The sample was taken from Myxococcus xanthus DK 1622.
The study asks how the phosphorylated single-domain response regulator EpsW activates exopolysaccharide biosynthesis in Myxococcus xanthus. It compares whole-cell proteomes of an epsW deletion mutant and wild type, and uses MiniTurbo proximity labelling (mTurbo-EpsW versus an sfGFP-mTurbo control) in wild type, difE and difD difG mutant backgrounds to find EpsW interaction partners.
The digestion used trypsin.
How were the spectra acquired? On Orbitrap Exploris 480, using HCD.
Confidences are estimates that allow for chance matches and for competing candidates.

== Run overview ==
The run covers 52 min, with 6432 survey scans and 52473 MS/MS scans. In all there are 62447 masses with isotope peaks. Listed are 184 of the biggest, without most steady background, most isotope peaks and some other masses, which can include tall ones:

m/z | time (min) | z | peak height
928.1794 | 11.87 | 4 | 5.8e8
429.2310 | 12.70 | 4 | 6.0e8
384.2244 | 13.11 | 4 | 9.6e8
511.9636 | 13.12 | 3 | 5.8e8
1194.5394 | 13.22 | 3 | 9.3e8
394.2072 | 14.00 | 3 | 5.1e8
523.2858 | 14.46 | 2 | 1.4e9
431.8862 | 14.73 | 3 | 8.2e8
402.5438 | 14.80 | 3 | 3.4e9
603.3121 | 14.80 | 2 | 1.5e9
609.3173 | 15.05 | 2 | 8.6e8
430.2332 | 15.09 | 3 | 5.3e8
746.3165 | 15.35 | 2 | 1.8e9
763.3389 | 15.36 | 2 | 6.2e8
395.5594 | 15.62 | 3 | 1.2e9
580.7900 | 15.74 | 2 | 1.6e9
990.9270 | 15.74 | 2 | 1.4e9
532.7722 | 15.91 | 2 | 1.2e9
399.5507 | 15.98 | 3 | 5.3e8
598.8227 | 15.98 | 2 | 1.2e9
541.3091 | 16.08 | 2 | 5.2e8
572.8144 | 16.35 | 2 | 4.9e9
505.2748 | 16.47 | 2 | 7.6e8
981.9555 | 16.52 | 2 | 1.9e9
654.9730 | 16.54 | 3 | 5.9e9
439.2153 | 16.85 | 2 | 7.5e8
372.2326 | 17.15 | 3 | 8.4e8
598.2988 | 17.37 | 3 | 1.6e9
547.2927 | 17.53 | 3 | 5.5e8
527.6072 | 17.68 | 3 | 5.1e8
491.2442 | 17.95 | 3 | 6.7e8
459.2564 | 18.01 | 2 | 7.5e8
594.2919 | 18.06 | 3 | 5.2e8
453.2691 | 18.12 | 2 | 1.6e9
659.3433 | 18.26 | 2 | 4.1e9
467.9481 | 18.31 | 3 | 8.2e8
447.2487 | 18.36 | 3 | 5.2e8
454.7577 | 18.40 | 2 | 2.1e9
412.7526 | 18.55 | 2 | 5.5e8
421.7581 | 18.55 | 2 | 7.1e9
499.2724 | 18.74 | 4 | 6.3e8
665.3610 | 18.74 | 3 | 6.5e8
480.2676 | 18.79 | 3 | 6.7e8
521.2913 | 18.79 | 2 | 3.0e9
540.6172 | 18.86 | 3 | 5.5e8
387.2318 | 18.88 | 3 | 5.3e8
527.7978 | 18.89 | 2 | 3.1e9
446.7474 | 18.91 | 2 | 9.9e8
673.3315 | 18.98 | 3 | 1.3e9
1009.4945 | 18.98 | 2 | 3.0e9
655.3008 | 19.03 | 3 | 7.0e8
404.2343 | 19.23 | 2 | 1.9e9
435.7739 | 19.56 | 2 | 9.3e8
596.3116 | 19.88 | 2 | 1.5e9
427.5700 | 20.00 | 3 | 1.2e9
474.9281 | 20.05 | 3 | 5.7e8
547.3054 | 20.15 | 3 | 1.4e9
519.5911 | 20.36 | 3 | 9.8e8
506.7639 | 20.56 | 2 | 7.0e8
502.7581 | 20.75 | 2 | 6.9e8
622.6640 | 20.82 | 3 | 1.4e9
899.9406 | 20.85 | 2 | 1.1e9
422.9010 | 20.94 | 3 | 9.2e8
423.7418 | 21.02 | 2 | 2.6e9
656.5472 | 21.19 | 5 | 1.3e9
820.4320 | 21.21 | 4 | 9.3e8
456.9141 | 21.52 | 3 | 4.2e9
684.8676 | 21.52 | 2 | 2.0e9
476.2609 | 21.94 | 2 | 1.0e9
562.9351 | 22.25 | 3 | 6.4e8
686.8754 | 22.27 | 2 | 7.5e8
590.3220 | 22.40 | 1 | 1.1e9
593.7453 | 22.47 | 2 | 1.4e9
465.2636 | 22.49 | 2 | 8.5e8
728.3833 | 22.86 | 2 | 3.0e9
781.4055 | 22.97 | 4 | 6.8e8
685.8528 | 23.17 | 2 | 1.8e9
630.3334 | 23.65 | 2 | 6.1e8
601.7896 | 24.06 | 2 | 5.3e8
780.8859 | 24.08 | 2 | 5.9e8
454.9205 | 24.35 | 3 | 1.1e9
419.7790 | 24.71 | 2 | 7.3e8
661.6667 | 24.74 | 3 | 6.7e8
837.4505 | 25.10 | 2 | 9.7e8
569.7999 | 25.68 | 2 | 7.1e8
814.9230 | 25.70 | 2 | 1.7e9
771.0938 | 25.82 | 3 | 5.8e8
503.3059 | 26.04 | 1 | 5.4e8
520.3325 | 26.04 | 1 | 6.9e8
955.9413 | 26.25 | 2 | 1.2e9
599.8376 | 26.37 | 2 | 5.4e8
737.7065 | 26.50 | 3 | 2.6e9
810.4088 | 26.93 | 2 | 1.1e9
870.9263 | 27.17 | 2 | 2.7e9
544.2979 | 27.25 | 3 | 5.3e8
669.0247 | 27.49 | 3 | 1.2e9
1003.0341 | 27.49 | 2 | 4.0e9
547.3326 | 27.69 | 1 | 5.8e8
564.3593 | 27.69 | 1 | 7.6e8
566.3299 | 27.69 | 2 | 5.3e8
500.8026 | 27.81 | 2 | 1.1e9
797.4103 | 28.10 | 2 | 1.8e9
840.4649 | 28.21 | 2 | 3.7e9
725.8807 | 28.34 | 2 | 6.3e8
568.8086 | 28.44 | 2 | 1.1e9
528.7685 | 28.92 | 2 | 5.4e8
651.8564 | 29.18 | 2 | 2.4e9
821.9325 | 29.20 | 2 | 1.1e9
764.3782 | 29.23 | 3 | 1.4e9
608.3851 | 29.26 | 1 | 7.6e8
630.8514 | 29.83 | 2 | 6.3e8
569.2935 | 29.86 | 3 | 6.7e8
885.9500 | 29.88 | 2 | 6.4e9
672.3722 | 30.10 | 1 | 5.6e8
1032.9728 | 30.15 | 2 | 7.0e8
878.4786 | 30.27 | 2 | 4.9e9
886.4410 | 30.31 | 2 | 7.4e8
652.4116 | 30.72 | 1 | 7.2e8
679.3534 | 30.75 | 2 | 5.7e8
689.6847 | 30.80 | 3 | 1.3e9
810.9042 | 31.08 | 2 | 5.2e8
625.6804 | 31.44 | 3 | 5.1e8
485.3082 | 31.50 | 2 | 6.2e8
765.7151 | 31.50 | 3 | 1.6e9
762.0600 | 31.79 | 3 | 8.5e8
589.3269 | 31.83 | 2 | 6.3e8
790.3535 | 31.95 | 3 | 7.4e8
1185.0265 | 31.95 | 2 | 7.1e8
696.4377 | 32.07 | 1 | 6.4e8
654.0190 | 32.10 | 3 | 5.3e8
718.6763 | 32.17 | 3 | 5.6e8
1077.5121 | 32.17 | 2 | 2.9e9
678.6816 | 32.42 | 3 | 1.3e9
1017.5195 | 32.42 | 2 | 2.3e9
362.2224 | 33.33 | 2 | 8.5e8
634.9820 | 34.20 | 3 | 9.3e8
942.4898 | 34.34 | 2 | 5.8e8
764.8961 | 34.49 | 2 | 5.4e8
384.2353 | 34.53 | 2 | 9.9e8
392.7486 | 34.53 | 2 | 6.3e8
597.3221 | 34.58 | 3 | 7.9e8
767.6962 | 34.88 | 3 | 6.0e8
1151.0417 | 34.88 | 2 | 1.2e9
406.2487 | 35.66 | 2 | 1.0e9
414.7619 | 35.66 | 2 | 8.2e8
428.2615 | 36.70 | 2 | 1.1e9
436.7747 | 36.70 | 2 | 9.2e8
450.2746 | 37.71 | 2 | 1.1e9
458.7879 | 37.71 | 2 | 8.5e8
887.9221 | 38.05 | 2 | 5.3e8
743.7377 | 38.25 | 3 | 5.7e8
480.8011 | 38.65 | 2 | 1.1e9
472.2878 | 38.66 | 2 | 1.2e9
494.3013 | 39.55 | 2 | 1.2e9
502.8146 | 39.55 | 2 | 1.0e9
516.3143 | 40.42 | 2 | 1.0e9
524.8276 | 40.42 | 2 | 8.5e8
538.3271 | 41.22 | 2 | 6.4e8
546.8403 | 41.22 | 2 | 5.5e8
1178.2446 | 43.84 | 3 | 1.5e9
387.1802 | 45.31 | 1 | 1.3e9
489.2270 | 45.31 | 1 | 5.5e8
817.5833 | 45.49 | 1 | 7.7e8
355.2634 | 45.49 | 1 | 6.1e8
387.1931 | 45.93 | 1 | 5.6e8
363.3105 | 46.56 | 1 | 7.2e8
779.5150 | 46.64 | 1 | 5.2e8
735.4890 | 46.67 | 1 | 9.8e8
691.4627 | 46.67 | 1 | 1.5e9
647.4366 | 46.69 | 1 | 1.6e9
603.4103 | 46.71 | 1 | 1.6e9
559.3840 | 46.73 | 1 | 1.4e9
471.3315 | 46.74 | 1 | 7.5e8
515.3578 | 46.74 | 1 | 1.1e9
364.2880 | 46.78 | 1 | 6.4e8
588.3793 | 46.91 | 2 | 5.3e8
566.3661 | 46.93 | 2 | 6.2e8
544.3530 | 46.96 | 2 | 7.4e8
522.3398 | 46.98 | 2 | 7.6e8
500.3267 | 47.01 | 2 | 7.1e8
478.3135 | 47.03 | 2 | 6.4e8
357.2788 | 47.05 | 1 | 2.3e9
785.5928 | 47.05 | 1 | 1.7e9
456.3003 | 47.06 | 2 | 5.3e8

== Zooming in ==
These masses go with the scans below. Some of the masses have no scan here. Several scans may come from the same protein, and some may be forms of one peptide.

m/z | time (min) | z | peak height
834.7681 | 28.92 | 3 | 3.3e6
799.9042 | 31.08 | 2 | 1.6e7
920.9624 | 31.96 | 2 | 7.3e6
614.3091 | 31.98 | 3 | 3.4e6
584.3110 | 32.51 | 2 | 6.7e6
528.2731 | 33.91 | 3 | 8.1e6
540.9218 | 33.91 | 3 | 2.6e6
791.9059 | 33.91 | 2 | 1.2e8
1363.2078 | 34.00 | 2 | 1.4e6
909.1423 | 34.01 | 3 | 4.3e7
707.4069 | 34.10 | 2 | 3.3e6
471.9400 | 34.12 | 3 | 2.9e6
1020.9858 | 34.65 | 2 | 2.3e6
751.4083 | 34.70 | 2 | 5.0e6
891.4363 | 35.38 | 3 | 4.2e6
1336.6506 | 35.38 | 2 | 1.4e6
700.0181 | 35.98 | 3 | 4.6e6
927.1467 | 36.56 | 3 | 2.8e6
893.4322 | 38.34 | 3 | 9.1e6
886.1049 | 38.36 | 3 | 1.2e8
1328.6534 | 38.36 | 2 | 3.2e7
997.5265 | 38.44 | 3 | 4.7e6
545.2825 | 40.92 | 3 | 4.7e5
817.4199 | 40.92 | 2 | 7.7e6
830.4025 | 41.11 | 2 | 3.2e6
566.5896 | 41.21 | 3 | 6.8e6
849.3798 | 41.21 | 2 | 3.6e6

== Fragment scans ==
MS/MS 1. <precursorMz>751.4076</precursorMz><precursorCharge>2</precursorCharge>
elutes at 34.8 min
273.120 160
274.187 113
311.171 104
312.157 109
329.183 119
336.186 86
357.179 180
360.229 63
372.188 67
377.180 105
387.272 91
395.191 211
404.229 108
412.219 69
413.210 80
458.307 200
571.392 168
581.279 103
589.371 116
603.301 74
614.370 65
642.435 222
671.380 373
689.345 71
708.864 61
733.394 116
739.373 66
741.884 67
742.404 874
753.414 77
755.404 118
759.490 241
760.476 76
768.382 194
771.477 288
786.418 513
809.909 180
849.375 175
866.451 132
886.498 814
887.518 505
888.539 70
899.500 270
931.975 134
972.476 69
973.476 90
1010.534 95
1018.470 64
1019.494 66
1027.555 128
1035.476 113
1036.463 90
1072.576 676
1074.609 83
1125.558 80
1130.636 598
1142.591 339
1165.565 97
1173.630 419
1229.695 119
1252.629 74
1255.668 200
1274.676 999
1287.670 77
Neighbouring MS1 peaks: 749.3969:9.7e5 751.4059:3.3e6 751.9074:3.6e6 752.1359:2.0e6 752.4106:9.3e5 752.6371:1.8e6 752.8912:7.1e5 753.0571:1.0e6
Best hit: QVTTWDEALALVR
Assignment confidence: secure
Protein: Efflux transporter, HAE1 family, outer membrane efflux protein (MXAN_5030, Q1D2D8)
Peak assignments: 274.187 is y(2), 311.171 is b(3)-H2O, 312.157 is b(3)-NH3, 329.183 is b(3), 387.272 is y(3), 412.219 is b(4)-H2O, 413.210 is b(4)-NH3, 458.307 is y(4), 571.392 is y(5), 642.435 is y(6), 742.404 is p-H2O++, 771.477 is y(7), 886.498 is y(8), 1072.576 is y(9), 1173.630 is y(10), 1274.676 is y(11)

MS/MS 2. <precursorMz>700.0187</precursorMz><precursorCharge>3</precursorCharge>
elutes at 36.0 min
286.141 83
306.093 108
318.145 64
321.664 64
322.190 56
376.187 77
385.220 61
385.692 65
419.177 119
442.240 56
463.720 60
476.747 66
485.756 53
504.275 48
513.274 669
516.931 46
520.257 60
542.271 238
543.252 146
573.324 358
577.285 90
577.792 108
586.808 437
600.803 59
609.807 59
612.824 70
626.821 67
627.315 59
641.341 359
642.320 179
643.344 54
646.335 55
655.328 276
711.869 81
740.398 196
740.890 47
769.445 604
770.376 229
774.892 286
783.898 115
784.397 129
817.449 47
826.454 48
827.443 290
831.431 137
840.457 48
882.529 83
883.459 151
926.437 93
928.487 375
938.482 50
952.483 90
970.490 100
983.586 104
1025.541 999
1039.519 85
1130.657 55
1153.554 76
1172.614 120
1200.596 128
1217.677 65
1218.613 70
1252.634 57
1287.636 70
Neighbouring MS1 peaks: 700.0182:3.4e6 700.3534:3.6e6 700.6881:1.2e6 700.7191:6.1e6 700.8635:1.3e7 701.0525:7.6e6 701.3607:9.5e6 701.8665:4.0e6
Best hit: PGGARDEGSVLGGVGLGSLLGDD
Assignment confidence: probable
Protein: TIGR00266 family protein (MXAN_0412, Q1DF90)
Peak assignments: 286.141 is internal LGD, 306.093 is y(3), 419.177 is y(4), 463.720 is b(10)++, 520.257 is b(11)++, 577.285 is b(13)++, 626.821 is b(14)++, 655.328 is b(15)++, 711.869 is b(16)++, 774.892 is b(18)-H2O++, 783.898 is b(18)++, 784.397 is b(18)++ isotope, 831.431 is b(19)-H2O++, 926.437 is b(10), 1039.519 is b(11), 1153.554 is b(13), 1172.614 is y(13), 1252.634 is b(14)

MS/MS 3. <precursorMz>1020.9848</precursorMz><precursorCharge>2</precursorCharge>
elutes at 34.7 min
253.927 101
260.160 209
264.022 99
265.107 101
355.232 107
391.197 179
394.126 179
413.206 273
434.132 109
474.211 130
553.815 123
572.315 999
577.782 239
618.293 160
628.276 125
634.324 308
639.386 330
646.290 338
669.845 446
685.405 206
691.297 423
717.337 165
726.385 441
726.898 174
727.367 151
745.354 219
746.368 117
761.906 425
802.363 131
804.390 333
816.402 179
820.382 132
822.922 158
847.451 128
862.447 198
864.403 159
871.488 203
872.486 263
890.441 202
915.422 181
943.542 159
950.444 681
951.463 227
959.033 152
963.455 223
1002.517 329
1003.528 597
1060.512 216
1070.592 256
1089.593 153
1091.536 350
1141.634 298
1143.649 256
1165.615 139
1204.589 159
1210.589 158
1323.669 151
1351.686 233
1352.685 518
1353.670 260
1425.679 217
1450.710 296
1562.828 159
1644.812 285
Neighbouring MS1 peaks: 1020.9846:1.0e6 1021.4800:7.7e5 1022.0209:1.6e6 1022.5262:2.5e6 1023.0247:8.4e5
Best hit: VDTGC(cam)IVAFQPTVDYDIQ
Assignment confidence: favoured
Protein: TIGR00266 family protein (MXAN_0412, Q1DF90), if the peptide is right
Peak assignments: 260.160 is y(2), 618.293 is a(6), 628.276 is b(6)-H2O, 646.290 is b(6), 745.354 is b(7), 816.402 is b(8), 950.444 is y(8), 963.455 is b(9), 1060.512 is y(9)-H2O, 1091.536 is b(10)

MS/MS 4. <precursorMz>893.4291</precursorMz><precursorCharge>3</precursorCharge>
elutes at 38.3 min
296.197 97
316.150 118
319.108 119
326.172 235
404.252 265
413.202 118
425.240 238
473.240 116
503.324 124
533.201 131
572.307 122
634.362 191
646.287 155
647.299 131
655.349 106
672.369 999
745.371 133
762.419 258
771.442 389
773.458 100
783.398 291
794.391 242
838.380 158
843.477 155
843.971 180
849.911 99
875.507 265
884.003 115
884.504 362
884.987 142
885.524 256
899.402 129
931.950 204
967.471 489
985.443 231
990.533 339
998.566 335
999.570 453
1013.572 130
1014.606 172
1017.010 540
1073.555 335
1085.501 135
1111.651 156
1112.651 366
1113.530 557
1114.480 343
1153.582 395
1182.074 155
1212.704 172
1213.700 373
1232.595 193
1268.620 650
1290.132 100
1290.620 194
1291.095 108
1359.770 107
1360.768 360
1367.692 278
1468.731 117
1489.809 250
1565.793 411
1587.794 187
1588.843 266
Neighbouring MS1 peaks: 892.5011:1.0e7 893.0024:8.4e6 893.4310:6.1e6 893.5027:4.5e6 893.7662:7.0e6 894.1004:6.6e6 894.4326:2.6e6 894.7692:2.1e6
Best hit: none found

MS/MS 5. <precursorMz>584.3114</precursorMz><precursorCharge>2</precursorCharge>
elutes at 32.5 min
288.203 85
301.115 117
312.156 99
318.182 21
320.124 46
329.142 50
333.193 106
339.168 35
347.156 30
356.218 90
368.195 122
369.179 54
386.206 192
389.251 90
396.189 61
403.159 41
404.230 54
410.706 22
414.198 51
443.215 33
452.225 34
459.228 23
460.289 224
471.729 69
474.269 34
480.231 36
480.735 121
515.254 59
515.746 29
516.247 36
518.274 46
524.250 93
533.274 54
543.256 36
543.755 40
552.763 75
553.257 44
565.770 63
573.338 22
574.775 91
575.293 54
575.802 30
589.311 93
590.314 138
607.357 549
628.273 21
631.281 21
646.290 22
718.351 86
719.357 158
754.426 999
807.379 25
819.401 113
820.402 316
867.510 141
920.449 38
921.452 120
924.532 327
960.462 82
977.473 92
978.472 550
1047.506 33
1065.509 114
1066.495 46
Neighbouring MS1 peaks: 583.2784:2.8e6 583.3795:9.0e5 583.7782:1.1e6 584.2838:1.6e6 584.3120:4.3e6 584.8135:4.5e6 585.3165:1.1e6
Best hit: GGEGLFFATLR
Assignment confidence: secure
Protein: TIGR00266 family protein (MXAN_0412, Q1DF90)
Peak assignments: 288.203 is y(2), 301.115 is b(4), 318.182 is internal GLF, 386.206 is a(5), 389.251 is y(3), 396.189 is b(5)-H2O, 414.198 is b(5), 460.289 is y(4), 543.256 is b(6)-H2O, 575.802 is p-NH3++, 607.357 is y(5), 754.426 is y(6), 867.510 is y(7), 924.532 is y(8)

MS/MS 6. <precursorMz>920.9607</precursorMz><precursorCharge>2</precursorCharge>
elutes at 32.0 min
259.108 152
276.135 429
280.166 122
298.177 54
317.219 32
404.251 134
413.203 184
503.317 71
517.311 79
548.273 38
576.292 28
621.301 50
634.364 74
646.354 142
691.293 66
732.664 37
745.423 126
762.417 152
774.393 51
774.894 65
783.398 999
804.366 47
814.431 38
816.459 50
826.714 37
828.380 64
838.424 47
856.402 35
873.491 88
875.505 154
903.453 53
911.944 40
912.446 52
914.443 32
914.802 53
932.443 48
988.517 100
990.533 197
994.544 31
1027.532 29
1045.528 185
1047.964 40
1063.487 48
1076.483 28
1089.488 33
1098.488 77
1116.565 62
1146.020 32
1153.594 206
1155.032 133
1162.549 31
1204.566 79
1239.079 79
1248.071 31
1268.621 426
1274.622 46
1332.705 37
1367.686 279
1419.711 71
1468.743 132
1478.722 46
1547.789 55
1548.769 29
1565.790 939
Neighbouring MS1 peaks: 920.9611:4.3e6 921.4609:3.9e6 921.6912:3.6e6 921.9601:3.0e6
Best hit: FQPTVDYDIQMVSGIK
Assignment confidence: secure
Protein: TIGR00266 family protein (MXAN_0412, Q1DF90)
Peak assignments: 259.108 is b(2)-NH3, 276.135 is b(2), 280.166 is internal PTV-H2O, 298.177 is internal PTV, 317.219 is y(3), 404.251 is y(4), 413.203 is internal PTVD, 503.317 is y(5), 634.364 is y(6), 691.293 is internal PTVDYD, 762.417 is y(7), 774.393 is y(14)-H2O++, 774.894 is y(14)-H2O++ isotope, 783.398 is y(14)++, 838.424 is y(15)-H2O++, 875.505 is y(8), 912.446 is p-NH3++, 990.533 is y(9), 1153.594 is y(10), 1268.621 is y(11), 1367.686 is y(12), 1468.743 is y(13), 1547.789 is y(14)-H2O, 1548.769 is y(14)-NH3, 1565.790 is y(14)

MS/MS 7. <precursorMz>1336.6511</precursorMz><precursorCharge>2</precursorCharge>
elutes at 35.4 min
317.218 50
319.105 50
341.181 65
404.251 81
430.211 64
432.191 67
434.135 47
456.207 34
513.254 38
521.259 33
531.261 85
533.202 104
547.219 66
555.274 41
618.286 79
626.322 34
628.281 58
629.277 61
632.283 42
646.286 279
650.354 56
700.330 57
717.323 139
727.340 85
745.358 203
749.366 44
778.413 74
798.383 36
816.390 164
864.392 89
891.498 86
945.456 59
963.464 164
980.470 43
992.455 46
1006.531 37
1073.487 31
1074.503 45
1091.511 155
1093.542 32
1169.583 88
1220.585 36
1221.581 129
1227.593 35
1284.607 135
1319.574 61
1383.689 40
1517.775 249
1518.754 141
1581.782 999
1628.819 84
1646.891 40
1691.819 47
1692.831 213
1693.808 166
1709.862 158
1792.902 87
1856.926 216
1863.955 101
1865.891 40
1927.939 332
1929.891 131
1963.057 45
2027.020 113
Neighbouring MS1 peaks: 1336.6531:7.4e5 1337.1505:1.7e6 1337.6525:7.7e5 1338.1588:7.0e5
Best hit: VDTGC(cam)IVAFQPTVDYDIQM(ox)VSGIK
Assignment confidence: secure
Protein: TIGR00266 family protein (MXAN_0412, Q1DF90)
Peak assignments: 317.218 is y(3), 319.105 is internal TGC(cam), 404.251 is y(4), 430.211 is internal GC(cam)IV, 432.191 is internal TGC(cam)I, 434.135 is internal DTGC(cam), 533.202 is b(5), 628.281 is b(6)-H2O, 646.286 is b(6), 650.354 is y(6), 727.340 is b(7)-H2O, 745.358 is b(7), 778.413 is y(7), 798.383 is b(8)-H2O, 816.390 is b(8), 891.498 is y(8), 945.456 is b(9)-H2O, 963.464 is b(9), 1006.531 is y(9), 1074.503 is b(10)-NH3, 1091.511 is b(10), 1169.583 is y(10), 1220.585 is y(22)-H2O++, 1284.607 is y(11), 1383.689 is y(12), 1517.775 is y(14)-CH4SO, 1581.782 is y(14), 1691.819 is y(15)-H2O, 1692.831 is y(15)-NH3, 1709.862 is y(15), 1792.902 is y(16)-CH4SO, 1856.926 is y(16), 1863.955 is y(17)-CH4SO, 1927.939 is y(17), 2027.020 is y(18)

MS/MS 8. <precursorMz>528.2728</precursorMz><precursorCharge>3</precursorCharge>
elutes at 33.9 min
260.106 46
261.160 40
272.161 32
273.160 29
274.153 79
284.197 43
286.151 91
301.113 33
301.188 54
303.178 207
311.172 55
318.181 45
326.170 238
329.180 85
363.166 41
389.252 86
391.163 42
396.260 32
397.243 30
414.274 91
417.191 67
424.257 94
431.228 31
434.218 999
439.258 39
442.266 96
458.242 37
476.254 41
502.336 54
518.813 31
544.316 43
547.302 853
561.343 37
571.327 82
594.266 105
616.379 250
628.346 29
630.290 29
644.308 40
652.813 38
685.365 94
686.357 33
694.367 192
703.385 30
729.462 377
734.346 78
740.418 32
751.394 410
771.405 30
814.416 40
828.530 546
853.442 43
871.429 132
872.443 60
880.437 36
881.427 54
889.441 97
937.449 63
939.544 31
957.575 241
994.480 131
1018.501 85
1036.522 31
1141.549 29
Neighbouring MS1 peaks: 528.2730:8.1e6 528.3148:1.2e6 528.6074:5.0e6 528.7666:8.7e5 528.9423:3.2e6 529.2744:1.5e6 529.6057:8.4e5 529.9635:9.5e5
Best hit: LGTGLFGGEGFIMQR
Assignment confidence: secure
Protein: TIGR00266 family protein (MXAN_0412, Q1DF90)
Peak assignments: 260.106 is internal MQ, 261.160 is internal LF, 272.161 is b(3), 274.153 is y(4)++, 286.151 is y(2)-NH3, 301.113 is internal GGEG, 301.188 is a(4), 303.178 is y(2), 311.172 is b(4)-H2O, 318.181 is internal GLF, 329.180 is b(4), 391.163 is internal FGGE, 414.274 is a(5), 417.191 is y(3)-NH3, 424.257 is b(5)-H2O, 434.218 is y(3), 442.266 is b(5), 547.302 is y(4), 571.327 is b(6)-H2O, 628.346 is b(7)-H2O, 685.365 is b(8)-H2O, 694.367 is y(5), 703.385 is b(8), 751.394 is y(6), 814.416 is b(9)-H2O, 871.429 is b(10)-H2O, 880.437 is y(7), 889.441 is b(10), 937.449 is y(8), 994.480 is y(9), 1018.501 is b(11)-H2O, 1036.522 is b(11), 1141.549 is y(10)

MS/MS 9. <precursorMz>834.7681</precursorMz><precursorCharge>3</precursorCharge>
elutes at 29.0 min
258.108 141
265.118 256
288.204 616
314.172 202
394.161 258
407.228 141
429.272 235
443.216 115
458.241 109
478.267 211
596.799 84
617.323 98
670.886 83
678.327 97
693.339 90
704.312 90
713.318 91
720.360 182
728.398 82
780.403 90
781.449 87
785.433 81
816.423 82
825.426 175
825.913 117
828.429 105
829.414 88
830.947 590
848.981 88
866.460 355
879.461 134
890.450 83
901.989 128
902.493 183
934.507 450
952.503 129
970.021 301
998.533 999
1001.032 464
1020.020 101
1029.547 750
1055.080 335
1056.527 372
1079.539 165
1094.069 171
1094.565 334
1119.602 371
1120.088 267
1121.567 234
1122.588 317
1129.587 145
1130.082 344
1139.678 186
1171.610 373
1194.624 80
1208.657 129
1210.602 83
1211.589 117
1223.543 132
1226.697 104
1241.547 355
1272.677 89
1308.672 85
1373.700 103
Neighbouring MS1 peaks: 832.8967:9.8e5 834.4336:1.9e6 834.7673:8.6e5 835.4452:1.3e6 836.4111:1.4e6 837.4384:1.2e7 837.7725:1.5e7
Best hit: TYELGAGNQLDVVRVEQDVAVAR
Assignment confidence: probable
Protein: Efflux transporter, HAE1 family, outer membrane efflux protein (MXAN_5030, Q1D2D8)
Peak assignments: 265.118 is b(2), 314.172 is internal DVV, 394.161 is b(3), 670.886 is y(12)++, 728.398 is y(13)++, 848.981 is y(15)++, 934.507 is y(17)++, 970.021 is y(18)++, 998.533 is y(19)++, 1055.080 is y(20)++, 1079.539 is b(20)++, 1119.602 is y(21)++

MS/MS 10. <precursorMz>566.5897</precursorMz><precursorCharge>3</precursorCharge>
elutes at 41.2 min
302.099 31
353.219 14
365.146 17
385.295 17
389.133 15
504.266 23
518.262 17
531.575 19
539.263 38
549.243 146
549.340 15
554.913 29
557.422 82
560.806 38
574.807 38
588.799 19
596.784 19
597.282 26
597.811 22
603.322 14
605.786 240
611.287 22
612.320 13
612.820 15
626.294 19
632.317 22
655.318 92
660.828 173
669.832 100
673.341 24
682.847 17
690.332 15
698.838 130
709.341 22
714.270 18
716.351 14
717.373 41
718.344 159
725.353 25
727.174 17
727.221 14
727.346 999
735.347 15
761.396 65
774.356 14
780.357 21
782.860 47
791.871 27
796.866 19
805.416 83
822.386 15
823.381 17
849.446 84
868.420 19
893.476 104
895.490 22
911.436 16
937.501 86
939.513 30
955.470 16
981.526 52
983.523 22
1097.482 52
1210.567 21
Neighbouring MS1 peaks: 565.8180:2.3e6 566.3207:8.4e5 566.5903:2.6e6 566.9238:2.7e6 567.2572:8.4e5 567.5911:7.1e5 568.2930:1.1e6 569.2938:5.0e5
Best hit: DEGSVLGGVGLGSLLGDD with a calcium ion in place of two protons (+37.947 Da); the site is not settled
Assignment confidence: uncertain
Protein: TIGR00266 family protein (MXAN_0412, Q1DF90), if the peptide is right
Peak assignments: 302.099 is b(3), 389.133 is b(4), 714.270 is y(7), 1097.482 is y(12), 1210.567 is y(13)

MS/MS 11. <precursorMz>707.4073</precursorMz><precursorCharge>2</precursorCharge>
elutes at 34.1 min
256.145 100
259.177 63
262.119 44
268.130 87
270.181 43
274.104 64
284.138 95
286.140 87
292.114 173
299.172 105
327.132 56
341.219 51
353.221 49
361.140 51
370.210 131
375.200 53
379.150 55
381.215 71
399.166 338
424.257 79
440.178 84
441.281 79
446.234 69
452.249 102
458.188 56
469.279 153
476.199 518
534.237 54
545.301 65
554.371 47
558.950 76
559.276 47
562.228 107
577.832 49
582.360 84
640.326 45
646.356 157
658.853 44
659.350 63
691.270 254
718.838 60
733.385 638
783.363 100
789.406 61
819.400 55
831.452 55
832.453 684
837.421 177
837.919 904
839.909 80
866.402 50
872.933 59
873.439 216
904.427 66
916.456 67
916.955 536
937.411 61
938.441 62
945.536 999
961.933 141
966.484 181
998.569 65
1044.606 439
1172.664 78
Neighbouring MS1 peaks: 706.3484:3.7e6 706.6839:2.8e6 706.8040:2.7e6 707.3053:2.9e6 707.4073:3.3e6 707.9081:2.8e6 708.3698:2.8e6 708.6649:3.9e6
Best hit: GLAQVLVSTVAAER
Assignment confidence: secure
Protein: Efflux transporter, HAE1 family, outer membrane efflux protein (MXAN_5030, Q1D2D8)
Peak assignments: 299.172 is internal AQV, 341.219 is internal QVL, 370.210 is b(4), 375.200 is y(3), 441.281 is a(5), 446.234 is y(4), 452.249 is b(5)-NH3, 469.279 is b(5), 545.301 is y(5), 577.832 is y(11)-H2O++, 582.360 is b(6), 646.356 is y(6), 733.385 is y(7), 832.453 is y(8), 945.536 is y(9), 1044.606 is y(10), 1172.664 is y(11)

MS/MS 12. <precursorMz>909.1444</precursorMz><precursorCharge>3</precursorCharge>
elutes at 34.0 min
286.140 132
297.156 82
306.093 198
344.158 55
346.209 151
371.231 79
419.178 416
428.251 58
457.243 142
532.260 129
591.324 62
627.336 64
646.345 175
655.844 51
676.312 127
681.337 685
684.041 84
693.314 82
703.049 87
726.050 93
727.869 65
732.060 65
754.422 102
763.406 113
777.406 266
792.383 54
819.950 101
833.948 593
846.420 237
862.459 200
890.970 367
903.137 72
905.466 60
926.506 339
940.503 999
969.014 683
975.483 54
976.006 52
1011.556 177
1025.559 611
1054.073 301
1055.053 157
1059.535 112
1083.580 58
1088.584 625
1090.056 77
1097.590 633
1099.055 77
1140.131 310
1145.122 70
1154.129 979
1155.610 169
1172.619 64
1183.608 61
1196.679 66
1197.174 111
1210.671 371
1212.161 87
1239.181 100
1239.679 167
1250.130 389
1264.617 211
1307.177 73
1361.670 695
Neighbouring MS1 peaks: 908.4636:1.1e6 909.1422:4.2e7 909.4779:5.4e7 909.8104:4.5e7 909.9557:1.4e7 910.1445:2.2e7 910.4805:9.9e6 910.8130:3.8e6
Against scan 2, this peptide measures about 627.38 Da heavier. The peaks in common include that scan's y(3), y(4) and y(13). Shifted by that mass, divided by the ion's charge: that scan's b(10)++ to 777.406 (b(16)++ here), b(11)++ to 833.948 (b(17)++ here), b(13)++ to 890.970 (b(19)++ here), b(14)++ to 940.503 (b(20)++ here), b(15)++ to 969.014 (b(21)++ here).
Best hit: ILSASRPGGARDEGSVLGGVGLGSLLGDD
Assignment confidence: secure
Protein: TIGR00266 family protein (MXAN_0412, Q1DF90)
Peak assignments: 286.140 is internal LGD, 306.093 is y(3), 371.231 is internal LGSL, 419.178 is y(4), 532.260 is y(5), 591.324 is b(12)++, 655.844 is b(13)++, 676.312 is y(7), 727.869 is b(15)++, 777.406 is b(16)++, 833.948 is b(17)++, 846.420 is y(9), 862.459 is b(18)++, 890.970 is b(19)++, 903.137 is p-H2O+++, 940.503 is b(20)++, 969.014 is b(21)++, 1025.559 is b(22)++, 1054.073 is b(23)++, 1059.535 is y(12), 1088.584 is b(24)-H2O++, 1097.590 is b(24)++, 1145.122 is b(25)-H2O++, 1154.129 is b(25)++, 1172.619 is y(13), 1210.671 is b(26)++, 1239.181 is b(27)++, 1239.679 is b(27)++ isotope, 1250.130 is y(27)++
Probable co-eluting peptide: ITNQPPFDLVNC(cam)FPR (2+, m/z 909.45): 457.243 is b(4), 693.314 is y(5), 792.383 is y(6), 905.466 is y(7), 1264.617 is y(10), 1361.670 is y(11)

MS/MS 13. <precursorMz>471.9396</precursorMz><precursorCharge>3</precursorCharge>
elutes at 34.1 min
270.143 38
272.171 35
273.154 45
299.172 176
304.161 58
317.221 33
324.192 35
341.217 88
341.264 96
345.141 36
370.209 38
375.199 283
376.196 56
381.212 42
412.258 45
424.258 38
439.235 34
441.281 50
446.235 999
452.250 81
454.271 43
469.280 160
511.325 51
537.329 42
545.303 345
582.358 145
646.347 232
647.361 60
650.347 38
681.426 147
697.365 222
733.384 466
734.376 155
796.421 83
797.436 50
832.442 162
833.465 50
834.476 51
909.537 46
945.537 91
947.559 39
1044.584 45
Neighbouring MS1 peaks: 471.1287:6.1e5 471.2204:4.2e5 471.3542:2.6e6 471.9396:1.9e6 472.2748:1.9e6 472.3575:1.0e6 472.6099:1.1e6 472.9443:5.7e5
Same neutral mass as scan 11, at another charge and at about the same time. Recurring here: that scan's y(3), y(4), y(5), y(6), y(7), y(8), y(9) and y(10).
Best hit: GLAQVLVSTVAAER
Assignment confidence: secure
Protein: Efflux transporter, HAE1 family, outer membrane efflux protein (MXAN_5030, Q1D2D8)
Peak assignments: 273.154 is y(5)++, 299.172 is internal AQV, 304.161 is y(2), 341.217 is internal QVL, 370.209 is b(4), 375.199 is y(3), 441.281 is a(5), 446.235 is y(4), 452.250 is b(5)-NH3, 469.280 is b(5), 545.303 is y(5), 582.358 is b(6), 646.347 is y(6), 681.426 is b(7), 733.384 is y(7), 832.442 is y(8), 945.537 is y(9), 1044.584 is y(10)

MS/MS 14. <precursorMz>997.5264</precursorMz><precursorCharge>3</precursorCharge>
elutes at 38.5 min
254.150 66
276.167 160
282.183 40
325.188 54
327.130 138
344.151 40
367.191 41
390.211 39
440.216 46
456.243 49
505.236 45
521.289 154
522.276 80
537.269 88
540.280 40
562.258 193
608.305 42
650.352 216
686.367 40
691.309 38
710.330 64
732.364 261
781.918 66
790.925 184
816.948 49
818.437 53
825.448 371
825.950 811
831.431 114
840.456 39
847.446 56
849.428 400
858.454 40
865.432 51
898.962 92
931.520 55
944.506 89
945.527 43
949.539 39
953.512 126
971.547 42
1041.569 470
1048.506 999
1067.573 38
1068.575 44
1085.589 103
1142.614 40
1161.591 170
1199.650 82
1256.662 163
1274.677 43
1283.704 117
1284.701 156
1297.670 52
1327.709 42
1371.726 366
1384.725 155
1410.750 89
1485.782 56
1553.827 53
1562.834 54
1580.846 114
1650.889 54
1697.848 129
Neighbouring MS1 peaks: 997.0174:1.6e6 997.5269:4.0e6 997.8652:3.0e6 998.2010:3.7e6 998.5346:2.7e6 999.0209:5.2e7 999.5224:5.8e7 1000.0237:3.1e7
Best hit: LSSSVGVDLLNPDLPVGAGGTPLVGIGGGDTR
Assignment confidence: favoured
Runners-up: LSSSVGVDLLNPDLPVGAGGTPLVGLGGGDTR - outside chance
Protein: Efflux transporter, HAE1 family, outer membrane efflux protein (MXAN_5030, Q1D2D8)
Peak assignments (top candidate): 254.150 is internal PVG, 276.167 is y(2), 325.188 is internal LNP, 327.130 is internal NPD, 440.216 is internal LNPD, 456.243 is b(5)-H2O, 505.236 is y(5), 521.289 is y(11)++, 562.258 is y(6), 732.364 is y(8), 781.918 is y(18)-H2O++, 790.925 is y(18)++, 831.431 is y(9), 840.456 is b(9)-H2O, 858.454 is b(9), 944.506 is y(10), 953.512 is y(21)++, 971.547 is b(10), 1041.569 is y(11), 1067.573 is b(11)-H2O, 1068.575 is b(11)-NH3, 1085.589 is b(11), 1142.614 is y(12), 1199.650 is y(13), 1256.662 is y(14), 1297.670 is b(13), 1327.709 is y(15), 1384.725 is y(16), 1410.750 is b(14), 1562.834 is y(18)-H2O, 1580.846 is y(18)

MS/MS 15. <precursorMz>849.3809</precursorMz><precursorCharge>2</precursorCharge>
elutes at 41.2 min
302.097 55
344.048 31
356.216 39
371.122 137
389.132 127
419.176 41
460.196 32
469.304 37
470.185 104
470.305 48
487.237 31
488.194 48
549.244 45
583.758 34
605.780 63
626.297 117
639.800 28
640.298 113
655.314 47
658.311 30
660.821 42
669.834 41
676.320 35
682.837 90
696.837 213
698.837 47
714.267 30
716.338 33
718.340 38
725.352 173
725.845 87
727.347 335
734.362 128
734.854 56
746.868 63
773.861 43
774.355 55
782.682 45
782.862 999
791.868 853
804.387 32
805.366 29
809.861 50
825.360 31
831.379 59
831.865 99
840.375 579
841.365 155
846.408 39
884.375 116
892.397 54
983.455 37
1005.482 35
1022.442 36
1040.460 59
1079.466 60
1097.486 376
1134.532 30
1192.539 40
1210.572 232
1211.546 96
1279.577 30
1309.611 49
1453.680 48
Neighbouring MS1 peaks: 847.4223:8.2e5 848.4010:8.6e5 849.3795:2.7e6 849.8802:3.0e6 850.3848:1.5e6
Best hit: unassigned

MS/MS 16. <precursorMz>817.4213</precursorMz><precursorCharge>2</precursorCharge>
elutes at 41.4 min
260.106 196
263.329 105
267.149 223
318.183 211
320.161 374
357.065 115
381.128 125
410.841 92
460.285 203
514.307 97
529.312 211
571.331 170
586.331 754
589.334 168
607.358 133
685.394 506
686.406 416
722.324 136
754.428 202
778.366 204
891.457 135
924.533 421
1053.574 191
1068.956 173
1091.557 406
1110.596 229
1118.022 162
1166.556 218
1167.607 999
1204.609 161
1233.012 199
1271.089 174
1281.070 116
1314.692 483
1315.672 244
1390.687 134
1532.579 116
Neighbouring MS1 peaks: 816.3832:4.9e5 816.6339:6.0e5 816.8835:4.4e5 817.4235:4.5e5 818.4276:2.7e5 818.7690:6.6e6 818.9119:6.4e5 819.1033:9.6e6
Relative to scan 5, this peptide measures about 466.22 Da heavier. Shared peaks include scan 5's y(4), y(5), y(6) and y(8).
Best hit: TAFFGGEGLFFATLR
Assignment confidence: secure
Protein: TIGR00266 family protein (MXAN_0412, Q1DF90)
Peak assignments: 318.183 is internal GLF, 320.161 is b(3), 460.285 is y(4), 607.358 is y(5), 754.428 is y(6), 924.533 is y(8), 1053.574 is y(9), 1110.596 is y(10), 1167.607 is y(11), 1314.692 is y(12)

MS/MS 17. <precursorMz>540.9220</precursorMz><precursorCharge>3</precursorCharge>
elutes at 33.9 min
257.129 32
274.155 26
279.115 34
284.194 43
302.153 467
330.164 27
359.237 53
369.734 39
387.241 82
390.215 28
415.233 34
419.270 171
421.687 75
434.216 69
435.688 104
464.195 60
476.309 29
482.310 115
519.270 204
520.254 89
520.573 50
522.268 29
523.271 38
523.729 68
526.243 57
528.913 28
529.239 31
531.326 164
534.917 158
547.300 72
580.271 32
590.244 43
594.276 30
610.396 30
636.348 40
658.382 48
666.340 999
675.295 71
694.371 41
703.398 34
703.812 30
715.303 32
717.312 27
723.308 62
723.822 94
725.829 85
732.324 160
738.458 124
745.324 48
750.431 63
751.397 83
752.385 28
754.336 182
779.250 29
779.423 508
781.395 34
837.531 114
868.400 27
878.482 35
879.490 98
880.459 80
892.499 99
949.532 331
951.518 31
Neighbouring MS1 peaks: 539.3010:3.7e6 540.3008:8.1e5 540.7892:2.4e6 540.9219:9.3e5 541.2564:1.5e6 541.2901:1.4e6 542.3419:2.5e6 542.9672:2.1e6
Best hit: LGTGLFGGEGFIMQR plus a calcium ion in place of two protons (+37.947 Da), site not determined
Assignment confidence: uncertain
Protein: TIGR00266 family protein (MXAN_0412, Q1DF90), if the peptide is right
Peak assignments: 274.155 is y(4)++, 434.216 is y(3), 534.917 is p-H2O+++, 547.300 is y(4), 590.244 is y(10)++, 675.295 is y(12)++, 694.371 is y(5), 717.312 is y(13)-NH3++, 725.829 is y(13)++, 745.324 is y(14)-H2O++, 751.397 is y(6), 754.336 is y(14)++

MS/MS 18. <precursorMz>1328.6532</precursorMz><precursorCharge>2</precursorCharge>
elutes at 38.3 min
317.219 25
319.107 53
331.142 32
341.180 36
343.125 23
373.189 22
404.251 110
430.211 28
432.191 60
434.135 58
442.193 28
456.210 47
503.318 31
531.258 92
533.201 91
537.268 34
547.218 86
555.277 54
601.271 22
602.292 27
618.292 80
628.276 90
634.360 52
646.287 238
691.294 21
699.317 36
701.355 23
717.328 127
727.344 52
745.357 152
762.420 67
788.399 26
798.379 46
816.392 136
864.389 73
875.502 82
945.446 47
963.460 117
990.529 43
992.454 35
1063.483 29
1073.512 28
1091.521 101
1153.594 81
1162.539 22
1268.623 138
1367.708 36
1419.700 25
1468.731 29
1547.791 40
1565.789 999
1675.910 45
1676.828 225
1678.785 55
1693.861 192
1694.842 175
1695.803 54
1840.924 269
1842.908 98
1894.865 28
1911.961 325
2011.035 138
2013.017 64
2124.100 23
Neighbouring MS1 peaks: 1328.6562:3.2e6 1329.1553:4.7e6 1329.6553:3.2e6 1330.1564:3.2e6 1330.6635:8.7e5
Against scan 7, the neutral mass is about 16.00 Da lighter. Recurring here: that scan's b(5), b(6), b(7), b(8), b(9), b(10), y(3) and y(4). Moved by the same mass: scan 7's y(6) to 634.360, y(7) to 762.420, y(8) to 875.502, y(9) to 990.529, y(10) to 1153.594.
Best hit: VDTGC(cam)IVAFQPTVDYDIQMVSGIK
Assignment confidence: secure
Protein: TIGR00266 family protein (MXAN_0412, Q1DF90)
Peak assignments: 317.219 is y(3), 319.107 is internal TGC(cam), 331.142 is internal GC(cam)I, 373.189 is internal C(cam)IV, 404.251 is y(4), 430.211 is internal GC(cam)IV, 432.191 is internal TGC(cam)I, 434.135 is internal DTGC(cam), 503.318 is y(5), 533.201 is b(5), 618.292 is a(6), 628.276 is b(6)-H2O, 634.360 is y(6), 646.287 is b(6), 691.294 is internal PTVDYD, 727.344 is b(7)-H2O, 745.357 is b(7), 762.420 is y(7), 788.399 is a(8), 798.379 is b(8)-H2O, 816.392 is b(8), 875.502 is y(8), 945.446 is b(9)-H2O, 963.460 is b(9), 990.529 is y(9), 1073.512 is b(10)-H2O, 1091.521 is b(10), 1153.594 is y(10), 1268.623 is y(11), 1468.731 is y(13), 1547.791 is y(14)-H2O, 1565.789 is y(14), 1676.828 is y(15)-NH3, 1693.861 is y(15), 1840.924 is y(16), 1911.961 is y(17), 2011.035 is y(18), 2124.100 is y(19)

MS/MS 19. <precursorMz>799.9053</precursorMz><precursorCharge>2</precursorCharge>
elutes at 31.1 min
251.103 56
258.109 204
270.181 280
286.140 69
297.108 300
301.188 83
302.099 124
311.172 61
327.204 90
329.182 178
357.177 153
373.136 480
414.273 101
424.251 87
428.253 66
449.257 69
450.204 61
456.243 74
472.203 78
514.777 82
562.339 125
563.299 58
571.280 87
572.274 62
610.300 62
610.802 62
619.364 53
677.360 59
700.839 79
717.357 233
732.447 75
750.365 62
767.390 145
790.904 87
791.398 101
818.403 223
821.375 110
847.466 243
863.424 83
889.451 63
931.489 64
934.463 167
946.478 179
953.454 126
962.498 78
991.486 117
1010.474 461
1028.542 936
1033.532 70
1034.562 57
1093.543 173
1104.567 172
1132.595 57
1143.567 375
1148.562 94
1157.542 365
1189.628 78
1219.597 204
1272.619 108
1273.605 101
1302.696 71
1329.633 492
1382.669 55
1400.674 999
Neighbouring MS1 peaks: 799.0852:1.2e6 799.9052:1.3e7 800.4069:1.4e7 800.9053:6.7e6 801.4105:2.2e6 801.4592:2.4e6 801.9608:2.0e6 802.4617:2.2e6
Relative to scan 8, the neutral mass is about 16.00 Da heavier. Recurring here: that scan's b(4) and b(10). Moved by the same mass: scan 8's y(4) to 563.299, y(6) to 767.390, y(8) to 953.454, y(9) to 1010.474, y(10) to 1157.542.
Best hit: LGTGLFGGEGFIM(ox)QR
Assignment confidence: secure
Protein: TIGR00266 family protein (MXAN_0412, Q1DF90)
Peak assignments: 301.188 is a(4), 311.172 is b(4)-H2O, 329.182 is b(4), 563.299 is y(4), 750.365 is y(6)-NH3, 767.390 is y(6), 790.904 is p-H2O++, 791.398 is p-NH3++, 889.451 is b(10), 946.478 is y(9)-CH4SO, 953.454 is y(8), 1010.474 is y(9), 1093.543 is y(10)-CH4SO, 1157.542 is y(10)

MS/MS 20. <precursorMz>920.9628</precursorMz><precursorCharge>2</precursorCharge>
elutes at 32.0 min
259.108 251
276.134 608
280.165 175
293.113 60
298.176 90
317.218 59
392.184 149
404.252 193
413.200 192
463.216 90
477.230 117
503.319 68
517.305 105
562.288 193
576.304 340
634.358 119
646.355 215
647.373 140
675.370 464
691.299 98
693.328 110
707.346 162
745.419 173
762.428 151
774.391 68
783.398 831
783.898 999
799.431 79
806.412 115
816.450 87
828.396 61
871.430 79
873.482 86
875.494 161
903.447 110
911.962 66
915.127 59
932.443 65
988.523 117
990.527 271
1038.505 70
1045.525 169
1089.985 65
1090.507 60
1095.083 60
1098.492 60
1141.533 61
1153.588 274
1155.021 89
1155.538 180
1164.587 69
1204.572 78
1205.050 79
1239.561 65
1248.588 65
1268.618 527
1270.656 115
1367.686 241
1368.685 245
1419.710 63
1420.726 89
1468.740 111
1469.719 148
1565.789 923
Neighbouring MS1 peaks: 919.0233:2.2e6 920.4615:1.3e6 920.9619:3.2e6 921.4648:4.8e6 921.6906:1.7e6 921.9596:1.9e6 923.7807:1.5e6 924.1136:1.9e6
The same precursor as scan 6 and at about the same time. The peaks in common include scan 6's y(8), y(9), y(10), y(11), y(12), y(13), y(14) and y(14)++.
Best hit: FQPTVDYDIQMVSGIK
Assignment confidence: secure
Protein: TIGR00266 family protein (MXAN_0412, Q1DF90)
Peak assignments: 259.108 is b(2)-NH3, 276.134 is b(2), 280.165 is internal PTV-H2O, 298.176 is internal PTV, 317.218 is y(3), 392.184 is internal YDI, 404.252 is y(4), 413.200 is internal PTVD, 503.319 is y(5), 634.358 is y(6), 774.391 is y(14)-H2O++, 783.398 is y(14)++, 783.898 is y(14)++ isotope, 875.494 is y(8), 911.962 is p-H2O++, 990.527 is y(9), 1153.588 is y(10), 1268.618 is y(11), 1367.686 is y(12), 1368.685 is y(12) isotope, 1468.740 is y(13), 1565.789 is y(14)

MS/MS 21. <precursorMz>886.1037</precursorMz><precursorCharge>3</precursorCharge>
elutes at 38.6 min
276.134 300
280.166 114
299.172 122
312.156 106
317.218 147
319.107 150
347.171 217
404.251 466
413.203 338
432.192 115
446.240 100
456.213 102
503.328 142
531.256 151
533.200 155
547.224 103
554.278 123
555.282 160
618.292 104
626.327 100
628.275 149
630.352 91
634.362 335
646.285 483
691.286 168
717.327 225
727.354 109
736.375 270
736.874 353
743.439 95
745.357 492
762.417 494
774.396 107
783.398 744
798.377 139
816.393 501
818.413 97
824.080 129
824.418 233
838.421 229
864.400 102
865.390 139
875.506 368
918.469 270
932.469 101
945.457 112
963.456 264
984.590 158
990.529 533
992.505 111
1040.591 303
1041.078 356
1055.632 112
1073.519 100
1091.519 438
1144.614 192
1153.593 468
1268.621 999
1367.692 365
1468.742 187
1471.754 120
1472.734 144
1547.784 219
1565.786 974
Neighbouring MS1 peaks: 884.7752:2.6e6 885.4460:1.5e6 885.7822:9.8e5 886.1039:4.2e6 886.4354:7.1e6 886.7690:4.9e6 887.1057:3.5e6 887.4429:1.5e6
Same neutral mass as scan 18, at another charge and at about the same time. The peaks in common include scan 18's y(6), y(7), y(8), y(9), y(10), y(11), y(13) and y(14).
Best hit: VDTGC(cam)IVAFQPTVDYDIQMVSGIK
Assignment confidence: secure
Protein: TIGR00266 family protein (MXAN_0412, Q1DF90)
Peak assignments: 276.134 is internal FQ, 317.218 is y(3), 319.107 is internal TGC(cam), 347.171 is internal AFQ, 404.251 is y(4), 413.203 is internal PTVD, 432.192 is internal TGC(cam)I, 446.240 is internal VAFQ, 533.200 is b(5), 618.292 is a(6), 628.275 is b(6)-H2O, 634.362 is y(6), 646.285 is b(6), 727.354 is b(7)-H2O, 745.357 is b(7), 762.417 is y(7), 774.396 is y(14)-H2O++, 783.398 is y(14)++, 798.377 is b(8)-H2O, 816.393 is b(8), 838.421 is y(15)-H2O++, 875.506 is y(8), 945.457 is b(9)-H2O, 963.456 is b(9), 990.529 is y(9), 1073.519 is b(10)-H2O, 1091.519 is b(10), 1153.593 is y(10), 1268.621 is y(11), 1367.692 is y(12), 1468.742 is y(13), 1547.784 is y(14)-H2O, 1565.786 is y(14)

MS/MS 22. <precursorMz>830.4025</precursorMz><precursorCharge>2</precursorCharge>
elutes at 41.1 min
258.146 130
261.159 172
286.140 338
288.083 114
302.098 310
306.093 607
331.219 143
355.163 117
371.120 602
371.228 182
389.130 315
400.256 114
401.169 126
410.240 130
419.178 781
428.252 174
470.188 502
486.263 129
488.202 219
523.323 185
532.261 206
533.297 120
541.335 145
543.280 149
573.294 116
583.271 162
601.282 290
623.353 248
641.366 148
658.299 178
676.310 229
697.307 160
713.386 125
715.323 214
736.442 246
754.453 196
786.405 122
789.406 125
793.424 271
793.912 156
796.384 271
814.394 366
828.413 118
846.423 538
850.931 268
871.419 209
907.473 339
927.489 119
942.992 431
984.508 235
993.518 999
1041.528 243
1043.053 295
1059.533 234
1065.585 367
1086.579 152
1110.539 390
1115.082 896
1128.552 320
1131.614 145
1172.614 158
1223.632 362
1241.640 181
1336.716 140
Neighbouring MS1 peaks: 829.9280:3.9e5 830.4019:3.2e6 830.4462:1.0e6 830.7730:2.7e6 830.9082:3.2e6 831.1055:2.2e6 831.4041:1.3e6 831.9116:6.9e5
Compared with scan 2, the neutral mass is about 438.24 Da lighter. Shared peaks include scan 2's y(3), y(4) and y(13). Moved by the same mass: scan 2's b(10) to 488.202 (b(5) here), b(11) to 601.282 (b(6) here), b(13) to 715.323 (b(8) here), b(14) to 814.394 (b(9) here).
Best hit: DEGSVLGGVGLGSLLGDD
Assignment confidence: probable
Protein: TIGR00266 family protein (MXAN_0412, Q1DF90)
Peak assignments: 258.146 is internal LGS, 286.140 is internal LGD, 288.083 is y(3)-H2O, 302.098 is b(3), 306.093 is y(3), 371.120 is b(4)-H2O, 371.228 is internal LGSL, 389.130 is b(4), 401.169 is y(4)-H2O, 419.178 is y(4), 470.188 is b(5)-H2O, 488.202 is b(5), 532.261 is y(5), 583.271 is b(6)-H2O, 601.282 is b(6), 658.299 is b(7), 676.310 is y(7), 697.307 is b(8)-H2O, 715.323 is b(8), 789.406 is y(8), 796.384 is b(9)-H2O, 814.394 is b(9), 828.413 is y(9)-H2O, 846.423 is y(9), 871.419 is b(10), 927.489 is y(10)-H2O, 984.508 is b(11), 1041.528 is b(12), 1059.533 is y(12), 1110.539 is b(13)-H2O, 1128.552 is b(13), 1172.614 is y(13), 1223.632 is b(14)-H2O, 1241.640 is b(14), 1336.716 is b(15)-H2O

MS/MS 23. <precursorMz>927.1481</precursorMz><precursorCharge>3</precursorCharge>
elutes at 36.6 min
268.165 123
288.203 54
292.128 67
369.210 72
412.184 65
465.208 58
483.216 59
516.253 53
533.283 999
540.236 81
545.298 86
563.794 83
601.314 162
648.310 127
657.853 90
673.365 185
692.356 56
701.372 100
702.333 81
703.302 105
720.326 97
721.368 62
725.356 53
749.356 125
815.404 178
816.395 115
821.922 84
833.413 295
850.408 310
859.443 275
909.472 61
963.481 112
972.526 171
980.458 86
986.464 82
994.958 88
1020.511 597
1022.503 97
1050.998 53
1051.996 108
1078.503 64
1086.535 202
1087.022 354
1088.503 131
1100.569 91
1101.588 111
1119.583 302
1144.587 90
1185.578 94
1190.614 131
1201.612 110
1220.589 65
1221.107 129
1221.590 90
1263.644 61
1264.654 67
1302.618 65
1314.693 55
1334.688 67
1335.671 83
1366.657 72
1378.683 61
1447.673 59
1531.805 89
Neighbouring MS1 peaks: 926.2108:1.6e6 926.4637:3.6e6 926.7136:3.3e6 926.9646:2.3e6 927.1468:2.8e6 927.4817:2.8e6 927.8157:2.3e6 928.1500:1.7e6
Best hit: QQATAGYLPTLGLSSTAVGLTTDPGFGR
Assignment confidence: secure
Protein: Efflux transporter, HAE1 family, outer membrane efflux protein (MXAN_5030, Q1D2D8)
Peak assignments: 292.128 is internal AGY, 369.210 is internal PTLG, 412.184 is b(4)-NH3, 483.216 is b(5)-NH3, 516.253 is y(5)-NH3, 533.283 is y(5), 540.236 is b(6)-NH3, 648.310 is y(6), 702.333 is b(7)-H2O, 703.302 is b(7)-NH3, 720.326 is b(7), 749.356 is y(7), 815.404 is b(8)-H2O, 816.395 is b(8)-NH3, 833.413 is b(8), 850.408 is y(8), 963.481 is y(9), 1020.511 is y(10), 1101.588 is y(11)-H2O, 1119.583 is y(11), 1144.587 is b(11), 1190.614 is y(12), 1201.612 is b(12), 1314.693 is b(13), 1378.683 is y(14)
Probable co-eluting peptide: TLAMDAVQQAHSGHPGAPMSLAPVAYQLWQQELR (4+, m/z 926.21): 288.203 is y(2), 673.365 is y(5), 859.443 is y(6), 972.526 is y(7), 1263.644 is y(9), 1334.688 is y(10), 1447.673 is b(14)

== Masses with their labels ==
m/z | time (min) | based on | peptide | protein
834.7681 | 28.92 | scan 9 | TYELGAGNQLDVVRVEQDVAVAR | Efflux transporter, HAE1 family, outer membrane efflux protein (Q1D2D8)
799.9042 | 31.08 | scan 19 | LGTGLFGGEGFIM(ox)QR | TIGR00266 family protein (Q1DF90)
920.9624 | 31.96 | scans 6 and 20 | FQPTVDYDIQMVSGIK | TIGR00266 family protein (Q1DF90)
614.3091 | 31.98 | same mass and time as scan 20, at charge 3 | FQPTVDYDIQMVSGIK | TIGR00266 family protein (Q1DF90)
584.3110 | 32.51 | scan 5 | GGEGLFFATLR | TIGR00266 family protein (Q1DF90)
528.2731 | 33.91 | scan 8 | LGTGLFGGEGFIMQR | TIGR00266 family protein (Q1DF90)
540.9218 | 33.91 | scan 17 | LGTGLFGGEGFIMQR, carrying a calcium ion in place of two protons (+37.947 Da) at an undetermined site (only a guess) | TIGR00266 family protein (Q1DF90), if the peptide is right
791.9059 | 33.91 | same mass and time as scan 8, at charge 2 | LGTGLFGGEGFIMQR | TIGR00266 family protein (Q1DF90)
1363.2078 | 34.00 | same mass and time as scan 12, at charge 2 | ILSASRPGGARDEGSVLGGVGLGSLLGDD | TIGR00266 family protein (Q1DF90)
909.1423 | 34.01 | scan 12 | ILSASRPGGARDEGSVLGGVGLGSLLGDD | TIGR00266 family protein (Q1DF90)
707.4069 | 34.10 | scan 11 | GLAQVLVSTVAAER | Efflux transporter, HAE1 family, outer membrane efflux protein (Q1D2D8)
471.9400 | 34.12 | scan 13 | GLAQVLVSTVAAER | Efflux transporter, HAE1 family, outer membrane efflux protein (Q1D2D8)
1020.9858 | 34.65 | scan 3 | VDTGC(cam)IVAFQPTVDYDIQ (uncertain) | TIGR00266 family protein (Q1DF90), if the peptide is right
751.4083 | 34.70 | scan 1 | QVTTWDEALALVR | Efflux transporter, HAE1 family, outer membrane efflux protein (Q1D2D8)
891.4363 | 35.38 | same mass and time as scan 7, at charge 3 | VDTGC(cam)IVAFQPTVDYDIQM(ox)VSGIK | TIGR00266 family protein (Q1DF90)
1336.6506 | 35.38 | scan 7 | VDTGC(cam)IVAFQPTVDYDIQM(ox)VSGIK | TIGR00266 family protein (Q1DF90)
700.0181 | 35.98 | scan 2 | PGGARDEGSVLGGVGLGSLLGDD | TIGR00266 family protein (Q1DF90)
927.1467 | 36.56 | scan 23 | QQATAGYLPTLGLSSTAVGLTTDPGFGR | Efflux transporter, HAE1 family, outer membrane efflux protein (Q1D2D8)
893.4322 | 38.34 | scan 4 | unknown | -
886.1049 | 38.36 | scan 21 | VDTGC(cam)IVAFQPTVDYDIQMVSGIK | TIGR00266 family protein (Q1DF90)
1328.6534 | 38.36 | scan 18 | VDTGC(cam)IVAFQPTVDYDIQMVSGIK | TIGR00266 family protein (Q1DF90)
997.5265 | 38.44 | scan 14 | LSSSVGVDLLNPDLPVGAGGTPLVGIGGGDTR (I or L uncertain) | Efflux transporter, HAE1 family, outer membrane efflux protein (Q1D2D8)
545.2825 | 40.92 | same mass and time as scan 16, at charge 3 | TAFFGGEGLFFATLR | TIGR00266 family protein (Q1DF90)
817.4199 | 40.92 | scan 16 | TAFFGGEGLFFATLR | TIGR00266 family protein (Q1DF90)
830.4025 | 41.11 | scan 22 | DEGSVLGGVGLGSLLGDD | TIGR00266 family protein (Q1DF90)
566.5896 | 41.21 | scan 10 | DEGSVLGGVGLGSLLGDD with a calcium ion in place of two protons (+37.947 Da) (unlocalised) (only a guess) | TIGR00266 family protein (Q1DF90), if the peptide is right
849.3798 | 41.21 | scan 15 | unknown | -

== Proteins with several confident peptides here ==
- Scans 1, 9, 11, 13, 14 and 23: 5 peptides of Efflux transporter, HAE1 family, outer membrane efflux protein (MXAN_5030, Q1D2D8). These scans cover residues 48-60, 93-124, 174-187, 209-231 and 304-331 of its 462 residues.
- Scans 2, 5, 6, 7, 8, 12, 16, 18, 19, 20, 21 and 22: 8 peptides of TIGR00266 family protein (MXAN_0412, Q1DF90). These scans cover residues 138-152, 180-218 and 237-265 of its 265 residues. Scans 3, 10 and 17 may belong here too.